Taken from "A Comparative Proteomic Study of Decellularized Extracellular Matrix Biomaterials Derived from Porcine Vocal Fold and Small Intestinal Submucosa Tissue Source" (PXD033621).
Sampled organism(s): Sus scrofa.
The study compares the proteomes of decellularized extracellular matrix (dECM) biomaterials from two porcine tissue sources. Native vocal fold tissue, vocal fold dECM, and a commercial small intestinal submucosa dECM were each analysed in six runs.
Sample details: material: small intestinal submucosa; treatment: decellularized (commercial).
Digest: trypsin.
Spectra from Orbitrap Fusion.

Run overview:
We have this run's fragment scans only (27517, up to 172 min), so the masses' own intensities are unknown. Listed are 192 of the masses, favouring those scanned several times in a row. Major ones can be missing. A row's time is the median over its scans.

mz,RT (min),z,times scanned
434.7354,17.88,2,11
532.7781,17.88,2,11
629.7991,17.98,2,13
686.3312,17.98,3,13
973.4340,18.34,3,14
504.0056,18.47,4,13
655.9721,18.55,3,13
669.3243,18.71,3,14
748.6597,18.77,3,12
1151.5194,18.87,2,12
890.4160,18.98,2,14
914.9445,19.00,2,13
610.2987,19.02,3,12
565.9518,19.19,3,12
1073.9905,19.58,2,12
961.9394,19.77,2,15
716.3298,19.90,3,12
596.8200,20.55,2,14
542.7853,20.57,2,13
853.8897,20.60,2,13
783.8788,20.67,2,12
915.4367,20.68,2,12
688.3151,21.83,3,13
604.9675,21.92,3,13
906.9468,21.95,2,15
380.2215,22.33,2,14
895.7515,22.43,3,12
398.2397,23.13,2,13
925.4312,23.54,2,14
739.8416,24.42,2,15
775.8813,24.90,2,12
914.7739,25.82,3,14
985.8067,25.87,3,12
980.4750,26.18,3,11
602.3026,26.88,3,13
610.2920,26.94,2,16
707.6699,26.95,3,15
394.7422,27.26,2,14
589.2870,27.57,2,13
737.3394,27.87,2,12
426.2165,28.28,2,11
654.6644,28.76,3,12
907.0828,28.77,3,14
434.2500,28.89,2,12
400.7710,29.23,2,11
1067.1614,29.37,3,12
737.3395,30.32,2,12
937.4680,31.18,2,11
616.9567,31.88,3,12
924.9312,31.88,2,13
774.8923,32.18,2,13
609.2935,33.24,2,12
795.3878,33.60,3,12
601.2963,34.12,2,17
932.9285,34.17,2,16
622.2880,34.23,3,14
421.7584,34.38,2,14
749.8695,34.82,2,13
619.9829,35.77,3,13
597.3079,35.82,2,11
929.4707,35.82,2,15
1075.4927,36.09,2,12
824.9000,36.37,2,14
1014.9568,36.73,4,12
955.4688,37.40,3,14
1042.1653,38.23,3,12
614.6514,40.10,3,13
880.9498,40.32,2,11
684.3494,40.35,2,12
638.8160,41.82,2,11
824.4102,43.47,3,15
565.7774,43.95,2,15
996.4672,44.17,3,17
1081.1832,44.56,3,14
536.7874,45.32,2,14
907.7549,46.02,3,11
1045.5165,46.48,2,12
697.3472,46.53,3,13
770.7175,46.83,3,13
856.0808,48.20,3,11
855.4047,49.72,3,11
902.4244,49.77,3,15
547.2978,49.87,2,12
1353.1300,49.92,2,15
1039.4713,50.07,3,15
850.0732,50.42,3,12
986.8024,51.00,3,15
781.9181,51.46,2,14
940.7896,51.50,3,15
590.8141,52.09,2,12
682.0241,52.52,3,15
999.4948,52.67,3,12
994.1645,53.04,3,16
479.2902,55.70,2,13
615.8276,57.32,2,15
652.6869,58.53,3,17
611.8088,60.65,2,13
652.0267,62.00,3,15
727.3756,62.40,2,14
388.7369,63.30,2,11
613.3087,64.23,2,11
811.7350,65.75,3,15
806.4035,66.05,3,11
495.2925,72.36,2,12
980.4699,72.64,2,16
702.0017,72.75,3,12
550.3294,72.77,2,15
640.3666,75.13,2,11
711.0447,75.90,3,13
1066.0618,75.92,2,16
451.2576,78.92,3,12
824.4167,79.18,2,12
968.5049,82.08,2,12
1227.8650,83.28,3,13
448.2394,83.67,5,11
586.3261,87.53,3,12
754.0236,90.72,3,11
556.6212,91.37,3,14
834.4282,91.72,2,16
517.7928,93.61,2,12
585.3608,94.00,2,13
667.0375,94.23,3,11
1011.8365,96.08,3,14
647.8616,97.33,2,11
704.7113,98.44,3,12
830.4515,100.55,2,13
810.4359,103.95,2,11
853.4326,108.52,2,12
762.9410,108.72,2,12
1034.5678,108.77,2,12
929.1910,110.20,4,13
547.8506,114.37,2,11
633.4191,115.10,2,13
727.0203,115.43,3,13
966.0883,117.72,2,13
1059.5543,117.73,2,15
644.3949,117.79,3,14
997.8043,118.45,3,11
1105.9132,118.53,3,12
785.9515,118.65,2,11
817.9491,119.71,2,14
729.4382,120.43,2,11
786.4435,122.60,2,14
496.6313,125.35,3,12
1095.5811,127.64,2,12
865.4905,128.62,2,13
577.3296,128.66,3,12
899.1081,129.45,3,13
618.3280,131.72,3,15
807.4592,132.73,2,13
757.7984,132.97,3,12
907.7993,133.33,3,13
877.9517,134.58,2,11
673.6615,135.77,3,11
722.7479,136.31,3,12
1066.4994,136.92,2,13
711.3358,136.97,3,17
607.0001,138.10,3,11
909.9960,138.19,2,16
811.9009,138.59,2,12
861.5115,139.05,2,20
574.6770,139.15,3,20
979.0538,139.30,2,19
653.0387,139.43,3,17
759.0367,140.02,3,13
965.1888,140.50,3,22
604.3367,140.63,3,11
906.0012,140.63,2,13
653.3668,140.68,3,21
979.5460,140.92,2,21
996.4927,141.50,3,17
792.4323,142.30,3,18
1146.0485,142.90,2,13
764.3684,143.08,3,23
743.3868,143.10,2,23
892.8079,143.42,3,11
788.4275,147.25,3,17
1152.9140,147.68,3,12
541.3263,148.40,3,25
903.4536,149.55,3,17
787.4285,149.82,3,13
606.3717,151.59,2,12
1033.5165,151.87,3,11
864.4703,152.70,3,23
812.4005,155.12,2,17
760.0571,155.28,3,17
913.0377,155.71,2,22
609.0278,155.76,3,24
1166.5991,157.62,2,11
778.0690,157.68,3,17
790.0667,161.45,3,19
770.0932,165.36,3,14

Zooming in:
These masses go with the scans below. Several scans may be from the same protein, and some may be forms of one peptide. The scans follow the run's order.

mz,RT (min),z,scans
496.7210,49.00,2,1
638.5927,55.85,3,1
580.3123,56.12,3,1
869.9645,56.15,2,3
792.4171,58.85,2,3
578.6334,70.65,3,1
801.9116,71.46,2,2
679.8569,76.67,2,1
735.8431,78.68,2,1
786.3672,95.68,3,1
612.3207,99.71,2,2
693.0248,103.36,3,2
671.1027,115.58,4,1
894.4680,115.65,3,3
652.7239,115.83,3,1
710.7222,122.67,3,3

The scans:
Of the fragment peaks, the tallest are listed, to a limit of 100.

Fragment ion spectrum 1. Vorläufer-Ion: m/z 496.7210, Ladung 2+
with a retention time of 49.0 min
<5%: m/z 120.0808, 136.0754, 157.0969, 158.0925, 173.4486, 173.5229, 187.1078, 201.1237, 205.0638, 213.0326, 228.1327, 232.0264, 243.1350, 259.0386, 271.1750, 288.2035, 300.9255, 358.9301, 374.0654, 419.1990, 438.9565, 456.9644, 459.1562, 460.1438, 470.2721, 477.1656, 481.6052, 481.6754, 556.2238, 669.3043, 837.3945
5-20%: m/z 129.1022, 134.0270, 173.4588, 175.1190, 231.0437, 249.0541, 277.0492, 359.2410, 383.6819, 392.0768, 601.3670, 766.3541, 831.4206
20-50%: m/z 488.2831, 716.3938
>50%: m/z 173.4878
Fragment assignments: 175.1190 (y1 +R); 288.2035 (y2 +L); 359.2410 (y3 +A); 488.2831 (y4 +E); 601.3670 (y5 +L); 716.3938 (y6 +D); 831.4206 (y7 +D); 277.0492 (b2 +C[Carboxymethyl]D); 392.0768 (b3 +D); 158.0925 (y1-NH3); 271.1750 (y2-NH3); 470.2721 (y4-H2O); 259.0386 (b2-H2O); 374.0654 (b3-H2O); 134.0270 (a1); 249.0541 (a2); 243.1350 (int(LE))
Putative peptide: C[Carboxymethyl]DDLEALR (near certain, 99%)
From: Integrin beta-1 (ITGB1, Q9GLP0)

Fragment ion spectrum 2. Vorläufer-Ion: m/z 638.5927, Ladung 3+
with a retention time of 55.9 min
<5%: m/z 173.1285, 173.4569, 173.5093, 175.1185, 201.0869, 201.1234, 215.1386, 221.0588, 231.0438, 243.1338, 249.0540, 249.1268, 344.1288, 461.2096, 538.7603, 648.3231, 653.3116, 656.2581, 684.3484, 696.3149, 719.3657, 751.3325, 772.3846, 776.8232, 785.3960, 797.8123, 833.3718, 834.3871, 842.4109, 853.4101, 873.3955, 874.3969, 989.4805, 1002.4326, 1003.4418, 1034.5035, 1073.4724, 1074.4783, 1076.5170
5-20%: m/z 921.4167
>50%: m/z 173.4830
Fragment assignments: 175.1185 (y1 +R); 684.3484 (y6); 785.3960 (y7 +T); 842.4109 (y8 +G); 989.4805 (y9 +F); 1076.5170 (y10 +S); 538.7603 (y10^2+); 696.3149 (y13^2+ +GEE); 776.8232 (y14^2+ +C[Carboxymethyl]); 833.3718 (y15^2+ +L); 249.0540 (b2 +C[Carboxymethyl]S); 231.0438 (b2-H2O); 344.1288 (b3-H2O); 221.0588 (a2)
Putative peptide: C[Carboxymethyl]SLC[Carboxymethyl]GEESFGTGSDHLR (very likely, 90%)
From: Phosphoglucomutase 5 (PGM5, A0A4X1W5I4)

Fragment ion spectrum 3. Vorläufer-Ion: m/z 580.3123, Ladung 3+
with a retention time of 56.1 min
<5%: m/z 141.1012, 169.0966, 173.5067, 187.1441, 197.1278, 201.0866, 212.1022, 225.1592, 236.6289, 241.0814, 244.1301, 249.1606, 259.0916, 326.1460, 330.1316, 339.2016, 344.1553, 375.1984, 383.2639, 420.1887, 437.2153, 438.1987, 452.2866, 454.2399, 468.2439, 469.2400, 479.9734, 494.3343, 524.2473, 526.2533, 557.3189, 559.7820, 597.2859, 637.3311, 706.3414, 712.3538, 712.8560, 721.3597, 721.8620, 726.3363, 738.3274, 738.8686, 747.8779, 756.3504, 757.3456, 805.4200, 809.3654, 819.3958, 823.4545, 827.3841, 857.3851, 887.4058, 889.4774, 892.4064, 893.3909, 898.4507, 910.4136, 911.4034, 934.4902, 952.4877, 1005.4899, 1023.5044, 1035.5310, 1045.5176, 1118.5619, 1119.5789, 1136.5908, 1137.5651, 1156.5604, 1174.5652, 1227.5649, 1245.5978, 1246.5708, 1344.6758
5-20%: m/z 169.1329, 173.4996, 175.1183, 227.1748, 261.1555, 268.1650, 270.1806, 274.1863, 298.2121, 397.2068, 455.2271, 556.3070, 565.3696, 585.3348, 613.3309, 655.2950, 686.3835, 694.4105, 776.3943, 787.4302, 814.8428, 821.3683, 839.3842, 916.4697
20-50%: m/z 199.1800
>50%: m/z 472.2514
Fragment assignments: 261.1555 (y2 +NK); 375.1984 (y3 +N); 472.2514 (y4 +P); 236.6289 (y4^2+); 585.3348 (y5 +I); 686.3835 (y6 +T); 787.4302 (y7 +T); 916.4697 (y8 +E); 1045.5176 (y9 +E); 1174.5652 (y10 +E); 1245.5978 (y11 +A); 1344.6758 (y12 +V); 721.3597 (y13^2+ +P); 227.1748 (b2 +LI); 298.2121 (b3 +A); 494.3343 (b5 +PV); 565.3696 (b6 +A); 694.4105 (b7 +E); 823.4545 (b8 +E); 952.4877 (b9 +E); 244.1301 (y2-NH3); 454.2399 (y4-H2O); 455.2271 (y4-NH3); 712.3538 (y13-H2O^2+); 712.8560 (y13-NH3^2+); 747.8779 (y14-H2O^2+); 934.4902 (b9-H2O); 1035.5310 (b10-H2O); 1136.5908 (b11-H2O); 199.1800 (a2); 141.1012 (int(AP-CO)); 169.0966 (int(AP)); 169.1329 (int(PV-CO)); 197.1278 (int(PV)); 201.0866 (int(AE)); 212.1022 (int(PN)); 241.0814 (int(EE-H2O)); 259.0916 (int(EE)); 268.1650 (int(APV)); 326.1460 (int(PNN)); 330.1316 (int(AEE)); 339.2016 (int(APVA)); 397.2068 (int(PVAE)); 526.2533 (int(PVAEE)); 655.2950 (int(PVAEEE)); 721.8620 (y13^2+ M+1)
Putative peptide: LIAPVAEEETTIPNNK (near certain, 99%)
From: L-lactate dehydrogenase B chain (LDHB, P00336)

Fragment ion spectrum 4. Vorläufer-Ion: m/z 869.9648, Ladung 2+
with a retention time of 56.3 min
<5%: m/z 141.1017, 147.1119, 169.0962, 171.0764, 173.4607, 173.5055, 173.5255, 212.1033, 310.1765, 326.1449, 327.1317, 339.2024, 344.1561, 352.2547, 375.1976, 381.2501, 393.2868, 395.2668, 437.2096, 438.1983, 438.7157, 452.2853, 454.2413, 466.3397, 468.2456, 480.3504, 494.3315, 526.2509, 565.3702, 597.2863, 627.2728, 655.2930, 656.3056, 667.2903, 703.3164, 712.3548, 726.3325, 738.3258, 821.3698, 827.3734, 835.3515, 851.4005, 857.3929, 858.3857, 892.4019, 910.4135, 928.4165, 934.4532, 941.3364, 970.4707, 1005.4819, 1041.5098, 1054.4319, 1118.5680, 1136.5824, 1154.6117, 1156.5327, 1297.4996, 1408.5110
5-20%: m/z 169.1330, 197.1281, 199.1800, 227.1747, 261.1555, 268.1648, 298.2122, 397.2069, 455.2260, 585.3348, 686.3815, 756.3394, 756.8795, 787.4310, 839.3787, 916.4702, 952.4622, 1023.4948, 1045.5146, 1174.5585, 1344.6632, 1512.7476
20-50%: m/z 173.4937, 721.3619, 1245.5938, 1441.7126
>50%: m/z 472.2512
The same neutral mass as scan 3, in a different charge state and at about the same time. The peaks in common include scan 3's y6, y7, y8, y9, y10, y11, y12 and y13^2+.
Fragment assignments: 147.1119 (y1 +K); 261.1555 (y2 +N); 375.1976 (y3 +N); 472.2512 (y4 +P); 585.3348 (y5 +I); 686.3815 (y6 +T); 787.4310 (y7 +T); 916.4702 (y8 +E); 1045.5146 (y9 +E); 1174.5585 (y10 +E); 1245.5938 (y11 +A); 1344.6632 (y12 +V); 1441.7126 (y13 +P); 721.3619 (y13^2+); 1512.7476 (y14 +A); 756.8795 (y14^2+); 227.1747 (b2 +LI); 298.2122 (b3 +A); 395.2668 (b4 +P); 494.3315 (b5 +V); 565.3702 (b6 +A); 454.2413 (y4-H2O); 455.2260 (y4-NH3); 712.3548 (y13-H2O^2+); 1136.5824 (b11-H2O); 199.1800 (a2); 466.3397 (a5); 141.1017 (int(AP-CO)); 169.0962 (int(AP)); 169.1330 (int(PV-CO)); 197.1281 (int(PV)); 212.1033 (int(PN)); 268.1648 (int(APV)); 326.1449 (int(PNN)); 339.2024 (int(APVA)); 381.2501 (int(IAPV)); 397.2069 (int(PVAE)); 526.2509 (int(PVAEE)); 655.2930 (int(PVAEEE))
Putative peptide: LIAPVAEEETTIPNNK (near certain, 99%)
From: L-lactate dehydrogenase B chain (LDHB, P00336)

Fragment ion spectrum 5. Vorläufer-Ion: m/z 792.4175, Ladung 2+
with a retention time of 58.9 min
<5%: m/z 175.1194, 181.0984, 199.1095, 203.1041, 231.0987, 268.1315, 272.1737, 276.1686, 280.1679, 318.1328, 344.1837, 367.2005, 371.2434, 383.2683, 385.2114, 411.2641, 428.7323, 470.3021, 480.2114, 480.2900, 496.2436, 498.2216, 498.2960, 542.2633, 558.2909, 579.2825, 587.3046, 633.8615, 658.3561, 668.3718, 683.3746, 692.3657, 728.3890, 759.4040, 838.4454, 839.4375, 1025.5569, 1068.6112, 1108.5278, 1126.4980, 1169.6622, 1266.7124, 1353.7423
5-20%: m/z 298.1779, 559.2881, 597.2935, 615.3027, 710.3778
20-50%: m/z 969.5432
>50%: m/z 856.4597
Fragment assignments: 175.1194 (y1 +R); 276.1686 (y2 +T); 559.2881 (y5 +PGE); 658.3561 (y6 +V); 759.4040 (y7 +T); 856.4597 (y8 +P); 428.7323 (y8^2+); 969.5432 (y9 +I); 1068.6112 (y10 +V); 1169.6622 (y11 +T); 1266.7124 (y12 +P); 633.8615 (y12^2+); 1353.7423 (y13 +S); 231.0987 (b2 +TE); 318.1328 (b3 +S); 615.3027 (b6 +PTV); 728.3890 (b7 +I); 1025.5569 (b10 +PTV); 542.2633 (y5-NH3); 838.4454 (y8-H2O); 839.4375 (y8-NH3); 668.3718 (y13-H2O^2+); 498.2216 (b5-H2O); 597.2935 (b6-H2O); 710.3778 (b7-H2O); 203.1041 (a2); 587.3046 (a6); 181.0984 (int(PT-H2O)); 199.1095 (int(PT)); 280.1679 (int(PTV-H2O)); 298.1779 (int(PTV)); 385.2114 (int(SPTV)); 411.2641 (int(PTVI))
Putative peptide: TESPTVIPTVPGETR (near certain, 99%)
From: Ceruloplasmin (I3VKE6)

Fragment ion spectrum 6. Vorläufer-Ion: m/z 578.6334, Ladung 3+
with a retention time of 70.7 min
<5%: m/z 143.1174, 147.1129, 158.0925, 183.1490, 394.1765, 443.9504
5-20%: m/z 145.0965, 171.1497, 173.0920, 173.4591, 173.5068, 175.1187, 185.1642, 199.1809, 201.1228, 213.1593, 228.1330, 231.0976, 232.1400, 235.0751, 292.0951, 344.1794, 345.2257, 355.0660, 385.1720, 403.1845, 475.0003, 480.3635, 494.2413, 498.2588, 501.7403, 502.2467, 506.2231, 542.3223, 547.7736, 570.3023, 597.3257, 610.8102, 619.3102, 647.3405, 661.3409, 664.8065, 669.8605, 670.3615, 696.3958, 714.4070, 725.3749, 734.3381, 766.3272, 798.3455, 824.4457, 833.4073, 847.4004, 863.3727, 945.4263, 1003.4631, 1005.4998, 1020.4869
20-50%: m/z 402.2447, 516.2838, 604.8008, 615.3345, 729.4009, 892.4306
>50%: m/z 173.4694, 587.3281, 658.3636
Fragment assignments: 175.1187 (y1 +R); 232.1400 (y2 +G); 345.2257 (y3 +I); 402.2447 (y4 +G); 516.2838 (y5 +N); 587.3281 (y6 +A); 658.3636 (y7 +A); 729.4009 (y8 +A); 892.4306 (y9 +M[Dioxidation]); 1020.4869 (y10 +Q); 173.0920 (b2 +TA); 403.1845 (b4 +TE); 615.3345 (b6 +IV); 714.4070 (b7 +V); 1005.4998 (b9 +QM[Dioxidation]); 158.0925 (y1-NH3); 570.3023 (y6-NH3); 1003.4631 (y10-NH3); 385.1720 (b4-H2O); 498.2588 (b5-H2O); 597.3257 (b6-H2O); 696.3958 (b7-H2O); 824.4457 (b8-H2O); 145.0965 (a2); 185.1642 (int(IV-CO)); 213.1593 (int(IV)); 228.1330 (int(VQ)); 231.0976 (int(TE)); 235.0751 (int(M[Dioxidation]A)); 292.0951 (int(QM[Dioxidation])); 344.1794 (int(TEI))
Putative peptide: TATEIVVQM[Dioxidation]AAANGIGR (very likely, 90%)
From: Phosphoglucomutase 5 (PGM5, A0A4X1W5I4)

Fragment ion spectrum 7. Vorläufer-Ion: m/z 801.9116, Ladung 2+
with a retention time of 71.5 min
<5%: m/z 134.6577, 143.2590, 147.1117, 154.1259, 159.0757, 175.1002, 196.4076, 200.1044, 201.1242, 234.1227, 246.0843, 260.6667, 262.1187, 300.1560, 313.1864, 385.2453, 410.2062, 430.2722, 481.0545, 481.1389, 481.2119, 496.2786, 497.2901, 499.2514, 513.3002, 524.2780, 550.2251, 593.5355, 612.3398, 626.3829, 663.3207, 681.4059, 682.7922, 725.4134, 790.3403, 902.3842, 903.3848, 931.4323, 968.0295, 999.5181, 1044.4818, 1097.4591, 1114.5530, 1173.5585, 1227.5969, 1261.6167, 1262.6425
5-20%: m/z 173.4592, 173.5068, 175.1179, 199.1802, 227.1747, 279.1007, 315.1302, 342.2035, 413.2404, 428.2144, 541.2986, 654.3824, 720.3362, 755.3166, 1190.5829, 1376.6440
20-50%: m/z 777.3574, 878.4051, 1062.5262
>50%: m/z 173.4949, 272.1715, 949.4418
Fragment assignments: 175.1179 (y1 +R); 272.1715 (y2 +P); 550.2251 (y4 +M[Dioxidation]D); 663.3207 (y5 +I); 720.3362 (y6 +G); 777.3574 (y7 +G); 878.4051 (y8 +T); 949.4418 (y9 +A); 1062.5262 (y10 +L); 1190.5829 (y11 +Q); 1261.6167 (y12 +A); 1376.6440 (y13 +D); 227.1747 (b2 +LL); 342.2035 (b3 +D); 413.2404 (b4 +A); 541.2986 (b5 +Q); 654.3824 (b6 +L); 725.4134 (b7 +A); 931.4323 (y9-H2O); 1173.5585 (y11-NH3); 524.2780 (b5-NH3); 199.1802 (a2); 385.2453 (a4); 513.3002 (a5); 159.0757 (int(TG)); 200.1044 (int(AQ)); 300.1560 (int(LDA)); 313.1864 (int(AQL)); 315.1302 (int(DAQ)); 428.2144 (int(LDAQ))
Putative peptide: LLDAQLATGGIM[Dioxidation]DPR (very likely, 90%)
From: Plectin (A0A480MMV1)

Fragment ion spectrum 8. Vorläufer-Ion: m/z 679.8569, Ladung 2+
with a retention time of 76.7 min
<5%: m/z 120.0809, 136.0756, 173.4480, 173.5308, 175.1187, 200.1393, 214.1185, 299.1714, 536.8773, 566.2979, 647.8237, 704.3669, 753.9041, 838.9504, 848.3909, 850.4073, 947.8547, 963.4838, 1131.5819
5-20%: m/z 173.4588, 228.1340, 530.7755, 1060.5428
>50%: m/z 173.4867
Fragment assignments: 175.1187 (y1 +R); 850.4073 (y6); 963.4838 (y7 +I); 1060.5428 (y8 +P); 530.7755 (y8^2+); 1131.5819 (y9 +A); 566.2979 (y9^2+); 228.1340 (b2 +NL); 299.1714 (b3 +A); 200.1393 (a2)
Putative peptide: NLAPIW[Dioxidation]EQLSR (very likely, 85%) / anything else (long shot, 15%)
From: Thioredoxin domain-containing protein 5 (A0A8D1RMH6)

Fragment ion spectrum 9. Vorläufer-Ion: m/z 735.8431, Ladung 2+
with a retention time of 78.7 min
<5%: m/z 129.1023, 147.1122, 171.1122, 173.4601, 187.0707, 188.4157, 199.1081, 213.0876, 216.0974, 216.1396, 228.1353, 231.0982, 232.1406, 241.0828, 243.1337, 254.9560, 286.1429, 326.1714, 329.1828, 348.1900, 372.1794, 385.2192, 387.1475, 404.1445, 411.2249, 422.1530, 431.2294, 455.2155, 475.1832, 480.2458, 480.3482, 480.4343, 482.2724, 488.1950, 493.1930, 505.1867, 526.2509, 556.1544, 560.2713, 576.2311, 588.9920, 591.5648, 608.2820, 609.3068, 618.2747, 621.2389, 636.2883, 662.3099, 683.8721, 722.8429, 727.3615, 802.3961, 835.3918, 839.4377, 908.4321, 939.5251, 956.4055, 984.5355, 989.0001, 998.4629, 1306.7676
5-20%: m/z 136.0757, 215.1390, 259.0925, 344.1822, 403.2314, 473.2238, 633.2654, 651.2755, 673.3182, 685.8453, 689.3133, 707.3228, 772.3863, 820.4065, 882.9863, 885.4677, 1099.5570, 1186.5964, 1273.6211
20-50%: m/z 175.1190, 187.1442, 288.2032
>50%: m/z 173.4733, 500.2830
Fragment assignments: 175.1190 (y1 +R); 288.2032 (y2 +L); 403.2314 (y3 +D); 500.2830 (y4 +P); 651.2755 (y5 +C[Trioxidation]); 835.3918 (y7 +AI); 998.4629 (y8 +Y); 215.1390 (b2 +TI); 344.1822 (b3 +E); 473.2238 (b4 +E); 636.2883 (b5 +Y); 707.3228 (b6 +A); 820.4065 (b7 +I); 385.2192 (y3-H2O); 482.2724 (y4-H2O); 633.2654 (y5-H2O); 326.1714 (b3-H2O); 455.2155 (b4-H2O); 618.2747 (b5-H2O); 689.3133 (b6-H2O); 802.3961 (b7-H2O); 187.1442 (a2); 213.0876 (int(PD)); 231.0982 (int(EE-CO)); 241.0828 (int(EE-H2O)); 243.1337 (int(IE)); 259.0925 (int(EE)); 348.1900 (int(YAI)); 372.1794 (int(IEE)); 404.1445 (int(EEY-H2O)); 422.1530 (int(EEY)); 493.1930 (int(EEYA)); 136.0757 (immonium Y)
Putative peptide: TIEEYAIC[Trioxidation]PDLR (very likely, 90%)
From: Phosphoglucomutase 5 (PGM5, A0A4X1W5I4)

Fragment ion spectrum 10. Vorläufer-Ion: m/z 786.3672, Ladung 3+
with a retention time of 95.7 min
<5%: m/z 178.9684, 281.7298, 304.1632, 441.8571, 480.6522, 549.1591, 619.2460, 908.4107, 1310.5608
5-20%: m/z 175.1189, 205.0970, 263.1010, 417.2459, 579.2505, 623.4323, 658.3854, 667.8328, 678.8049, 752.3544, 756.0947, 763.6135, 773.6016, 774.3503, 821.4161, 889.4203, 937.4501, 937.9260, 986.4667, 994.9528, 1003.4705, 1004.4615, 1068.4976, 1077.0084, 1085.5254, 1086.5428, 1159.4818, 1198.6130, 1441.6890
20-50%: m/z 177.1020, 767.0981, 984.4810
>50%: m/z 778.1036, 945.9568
Fragment assignments: 175.1189 (y1 +R); 304.1632 (y2 +E); 417.2459 (y3 +L); 658.3854 (y5 +QL); 821.4161 (y6 +M[Dioxidation]); 984.4810 (y7 +Y); 1085.5254 (y8 +T); 1198.6130 (y9 +L); 1441.6890 (y11 +EN); 945.9568 (y15^2+); 1003.4705 (y16^2+ +D); 1077.0084 (y17^2+ +F); 205.0970 (b2 +GF); 1159.4818 (b10); 1068.4976 (y8-NH3); 937.4501 (y15-NH3^2+); 994.9528 (y16-NH3^2+); 678.8049 (b12-NH3^2+); 177.1020 (a2); 263.1010 (int(FD)); 579.2505 (int(PNTHE))
Putative peptide: GFFDPNTHENLTYM[Dioxidation]QLLER (very likely, 90%)
From: Plectin (A0A480MMV1)

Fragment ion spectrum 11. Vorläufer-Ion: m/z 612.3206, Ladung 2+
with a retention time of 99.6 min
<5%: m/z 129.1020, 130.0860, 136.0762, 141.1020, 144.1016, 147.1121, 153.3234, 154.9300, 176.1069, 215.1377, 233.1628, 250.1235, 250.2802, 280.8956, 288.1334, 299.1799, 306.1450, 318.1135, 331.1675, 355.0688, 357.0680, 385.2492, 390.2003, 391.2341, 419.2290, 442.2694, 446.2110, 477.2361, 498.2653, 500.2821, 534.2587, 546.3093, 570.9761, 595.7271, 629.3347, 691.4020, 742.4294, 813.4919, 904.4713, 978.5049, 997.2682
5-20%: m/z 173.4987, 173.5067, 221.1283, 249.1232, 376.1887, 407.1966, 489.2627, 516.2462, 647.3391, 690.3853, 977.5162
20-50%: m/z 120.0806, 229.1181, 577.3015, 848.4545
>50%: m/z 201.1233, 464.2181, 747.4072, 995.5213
Fragment assignments: 147.1121 (y1 +K); 407.1966 (y3 +PM[Dioxidation]); 464.2181 (y4 +G); 577.3015 (y5 +I); 690.3853 (y6 +L); 747.4072 (y7 +G); 848.4545 (y8 +T); 995.5213 (y9 +F); 498.2653 (y9^2+); 229.1181 (b2 +DI); 376.1887 (b3 +F); 477.2361 (b4 +T); 534.2587 (b5 +G); 647.3391 (b6 +L); 129.1020 (y1-H2O); 130.0860 (y1-NH3); 977.5162 (y9-H2O); 978.5049 (y9-NH3); 489.2627 (y9-H2O^2+); 516.2462 (b5-H2O); 629.3347 (b6-H2O); 201.1233 (a2); 221.1283 (int(FT-CO)); 249.1232 (int(FT)); 288.1334 (int(FTG-H2O)); 306.1450 (int(FTG)); 318.1135 (int(GPM[Dioxidation])); 419.2290 (int(IFTG)); 120.0806 (immonium F)
Putative peptide: DIFTGLIGPM[Dioxidation]K (very likely, 90%)
From: Ceruloplasmin (I3VKE6)

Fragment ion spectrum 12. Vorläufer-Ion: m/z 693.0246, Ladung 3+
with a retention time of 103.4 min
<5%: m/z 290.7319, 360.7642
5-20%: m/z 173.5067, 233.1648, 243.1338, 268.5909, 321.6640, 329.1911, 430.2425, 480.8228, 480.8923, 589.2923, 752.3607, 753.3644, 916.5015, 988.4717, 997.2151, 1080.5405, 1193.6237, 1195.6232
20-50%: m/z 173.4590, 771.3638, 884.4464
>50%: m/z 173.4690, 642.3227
Fragment assignments: 329.1911 (y3 +PGR); 430.2425 (y4 +T); 642.3227 (y6 +PD); 321.6640 (y6^2+); 771.3638 (y7 +E); 884.4464 (y8 +I); 589.2923 (b5); 752.3607 (b6 +Y); 1080.5405 (b10); 1193.6237 (b11 +L); 753.3644 (y7-H2O); 233.1648 (a2); 243.1338 (int(LE))
Putative peptide: FLEAQYLTGGLIEPDTPGR (very likely, 90%)
From: Plectin (A0A480MMV1)

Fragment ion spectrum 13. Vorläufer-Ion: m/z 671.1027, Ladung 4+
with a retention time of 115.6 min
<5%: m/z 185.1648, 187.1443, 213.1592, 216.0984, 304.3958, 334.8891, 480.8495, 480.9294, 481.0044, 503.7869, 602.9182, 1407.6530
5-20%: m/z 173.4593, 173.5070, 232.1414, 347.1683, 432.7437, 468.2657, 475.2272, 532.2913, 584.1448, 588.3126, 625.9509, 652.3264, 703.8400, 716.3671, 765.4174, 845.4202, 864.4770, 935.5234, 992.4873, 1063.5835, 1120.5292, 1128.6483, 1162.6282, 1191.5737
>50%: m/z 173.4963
Fragment assignments: 232.1414 (y2 +GR); 347.1683 (y3 +D); 475.2272 (y4 +Q); 588.3126 (y5 +L); 716.3671 (y6 +Q); 845.4202 (y7 +E); 992.4873 (y8 +F); 1120.5292 (y9 +Q); 1191.5737 (y10 +A); 703.8400 (y12^2+ +SQ); 652.3264 (b7); 765.4174 (b8 +L); 864.4770 (b9 +V); 935.5234 (b10 +A); 1063.5835 (b12 +AG); 185.1648 (int(LV-CO)); 213.1592 (int(LV)); 216.0984 (int(SQ))
Putative peptide: APVPASELVAAGVLSQAQFEQLQDGR (near certain, 99%)
From: Plectin (A0A480MMV1)

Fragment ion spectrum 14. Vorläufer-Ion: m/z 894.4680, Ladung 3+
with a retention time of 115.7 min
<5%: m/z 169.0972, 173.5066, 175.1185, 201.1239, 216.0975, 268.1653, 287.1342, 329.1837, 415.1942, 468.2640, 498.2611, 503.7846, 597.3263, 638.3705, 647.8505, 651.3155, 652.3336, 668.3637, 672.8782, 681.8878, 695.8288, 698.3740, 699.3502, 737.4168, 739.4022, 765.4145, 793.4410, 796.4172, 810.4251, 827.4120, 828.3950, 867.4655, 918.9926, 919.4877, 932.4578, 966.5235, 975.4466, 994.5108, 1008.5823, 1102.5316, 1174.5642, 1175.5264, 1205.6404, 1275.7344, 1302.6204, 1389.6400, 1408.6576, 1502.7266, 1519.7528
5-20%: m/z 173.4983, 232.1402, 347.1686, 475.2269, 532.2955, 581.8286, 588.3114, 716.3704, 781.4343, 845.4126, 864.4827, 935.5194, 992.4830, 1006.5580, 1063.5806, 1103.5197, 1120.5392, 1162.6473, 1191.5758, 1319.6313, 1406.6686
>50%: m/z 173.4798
Same neutral mass as scan 13, in a different charge state and at about the same time. Recurring here: scan 13's y3, y4, y5, y6, y7, y8, y9 and y10.
Fragment assignments: 175.1185 (y1 +R); 232.1402 (y2 +G); 347.1686 (y3 +D); 475.2269 (y4 +Q); 588.3114 (y5 +L); 716.3704 (y6 +Q); 845.4126 (y7 +E); 992.4830 (y8 +F); 1120.5392 (y9 +Q); 1191.5758 (y10 +A); 1319.6313 (y11 +Q); 1406.6686 (y12 +S); 1519.7528 (y13 +L); 169.0972 (b2 +AP); 268.1653 (b3 +V); 652.3336 (b7); 765.4145 (b8 +L); 864.4827 (b9 +V); 935.5194 (b10 +A); 1006.5580 (b11 +A); 1063.5806 (b12 +G); 1162.6473 (b13 +V); 1275.7344 (b14 +L); 975.4466 (y8-NH3); 1102.5316 (y9-H2O); 1103.5197 (y9-NH3); 1302.6204 (y11-NH3); 651.3155 (y11-H2O^2+); 1389.6400 (y12-NH3); 1502.7266 (y13-NH3); 737.4168 (a8); 201.1239 (int(LS)); 216.0975 (int(SQ)); 287.1342 (int(SQA)); 329.1837 (int(LSQ)); 415.1942 (int(SQAQ)); 597.3263 (int(PASELV))
Putative peptide: APVPASELVAAGVLSQAQFEQLQDGR (near certain, 98%)
From: Plectin (A0A480MMV1)

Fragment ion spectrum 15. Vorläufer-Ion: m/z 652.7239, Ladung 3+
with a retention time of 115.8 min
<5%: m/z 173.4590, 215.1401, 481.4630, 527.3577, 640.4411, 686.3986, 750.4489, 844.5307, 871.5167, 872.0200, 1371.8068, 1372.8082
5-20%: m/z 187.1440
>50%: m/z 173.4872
Fragment assignments: 187.1440 (y3^2+ +IIK); 527.3577 (y5 +GP); 640.4411 (y6 +L); 844.5307 (y8 +GF); 1371.8068 (y12); 686.3986 (y12^2+); 750.4489 (y13^2+ +K); 871.5167 (y15^2+ +IE); 215.1401 (b2 +TI); 872.0200 (y15^2+ M+1); 1372.8082 (y12 M+1)
Putative peptide: TIIEKPVW[Dioxidation]LGFLGPIIK (long shot, 35%) / anything else (likely, 65%)
From: Ceruloplasmin (I3VKE6), if the peptide is right

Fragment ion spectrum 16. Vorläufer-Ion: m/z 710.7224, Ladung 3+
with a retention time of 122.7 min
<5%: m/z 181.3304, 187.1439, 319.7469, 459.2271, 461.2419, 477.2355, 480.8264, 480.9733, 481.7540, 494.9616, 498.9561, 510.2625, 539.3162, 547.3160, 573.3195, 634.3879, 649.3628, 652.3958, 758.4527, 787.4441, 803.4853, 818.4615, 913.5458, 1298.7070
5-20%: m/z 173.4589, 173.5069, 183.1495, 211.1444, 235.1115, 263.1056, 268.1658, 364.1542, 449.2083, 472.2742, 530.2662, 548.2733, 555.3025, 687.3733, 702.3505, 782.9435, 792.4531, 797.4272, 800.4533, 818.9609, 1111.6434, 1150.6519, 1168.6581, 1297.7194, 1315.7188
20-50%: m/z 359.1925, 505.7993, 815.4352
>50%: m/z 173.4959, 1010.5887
Fragment assignments: 359.1925 (y3 +PDK); 472.2742 (y4 +L); 573.3195 (y5 +T); 687.3733 (y6 +N); 800.4533 (y7 +L); 913.5458 (y8 +L); 1010.5887 (y9 +P); 505.7993 (y9^2+); 1111.6434 (y10 +T); 1168.6581 (y11 +G); 1315.7188 (y12 +F); 263.1056 (b2 +VM[Dioxidation]); 364.1542 (b3 +T); 477.2355 (b4 +I); 548.2733 (b5 +A); 702.3505 (b7 +PG); 815.4352 (b8 +L); 547.3160 (y10-H2O^2+); 1150.6519 (y11-H2O); 1297.7194 (y12-H2O); 1298.7070 (y12-NH3); 649.3628 (y12-H2O^2+); 782.9435 (y15-H2O^2+); 818.4615 (y16-H2O^2+); 818.9609 (y16-NH3^2+); 459.2271 (b4-H2O); 530.2662 (b5-H2O); 797.4272 (b8-H2O); 235.1115 (a2); 787.4441 (a8); 183.1495 (int(PL-CO)); 211.1444 (int(PL)); 268.1658 (int(PGL)); 449.2083 (int(M[Dioxidation]TIA)); 539.3162 (int(PLLNT))
Putative peptide: VM[Dioxidation]TIAPGLFGTPLLNTLPDK (very likely, 90%)
From: 3-hydroxyacyl-CoA dehydrogenase type-2 (HSD17B10, A0A8D1WB63)

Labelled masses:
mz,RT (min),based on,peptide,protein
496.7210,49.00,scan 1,C[Carboxymethyl]DDLEALR,ITGB1
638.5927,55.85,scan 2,C[Carboxymethyl]SLC[Carboxymethyl]GEESFGTGSDHLR,PGM5
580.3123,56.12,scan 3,LIAPVAEEETTIPNNK,LDHB
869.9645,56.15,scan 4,LIAPVAEEETTIPNNK,LDHB
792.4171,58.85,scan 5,TESPTVIPTVPGETR,Ceruloplasmin (I3VKE6)
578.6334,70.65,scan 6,TATEIVVQM[Dioxidation]AAANGIGR,PGM5
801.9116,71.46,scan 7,LLDAQLATGGIM[Dioxidation]DPR,Plectin (A0A480MMV1)
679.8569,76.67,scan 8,NLAPIW[Dioxidation]EQLSR,Thioredoxin domain-containing protein 5 (A0A8D1RMH6)
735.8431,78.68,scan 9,TIEEYAIC[Trioxidation]PDLR,PGM5
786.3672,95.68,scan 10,GFFDPNTHENLTYM[Dioxidation]QLLER,Plectin (A0A480MMV1)
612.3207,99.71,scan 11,DIFTGLIGPM[Dioxidation]K,Ceruloplasmin (I3VKE6)
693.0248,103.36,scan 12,FLEAQYLTGGLIEPDTPGR,Plectin (A0A480MMV1)
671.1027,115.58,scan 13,APVPASELVAAGVLSQAQFEQLQDGR,Plectin (A0A480MMV1)
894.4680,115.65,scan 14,APVPASELVAAGVLSQAQFEQLQDGR,Plectin (A0A480MMV1)
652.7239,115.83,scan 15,TIIEKPVW[Dioxidation]LGFLGPIIK (only a guess),"Ceruloplasmin (I3VKE6), if the peptide is right"
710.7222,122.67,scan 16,VM[Dioxidation]TIAPGLFGTPLLNTLPDK,HSD17B10

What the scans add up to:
- Scans 2, 6 and 9: 3 peptides of Phosphoglucomutase 5 (PGM5, A0A4X1W5I4). These scans cover residues 74-90, 158-169 and 376-392 of its 567 residues.
- Scans 5 and 11: 2 peptides of Ceruloplasmin (I3VKE6). These scans cover residues 548-558 and 841-855 of its 1100 residues. Scan 15 may belong here too.
- Scans 7, 10, 12, 13 and 14: 4 peptides of Plectin (A0A480MMV1). These scans cover residues 2863-2881, 3321-3346, 3810-3824 and 4398-4416 of its 4558 residues.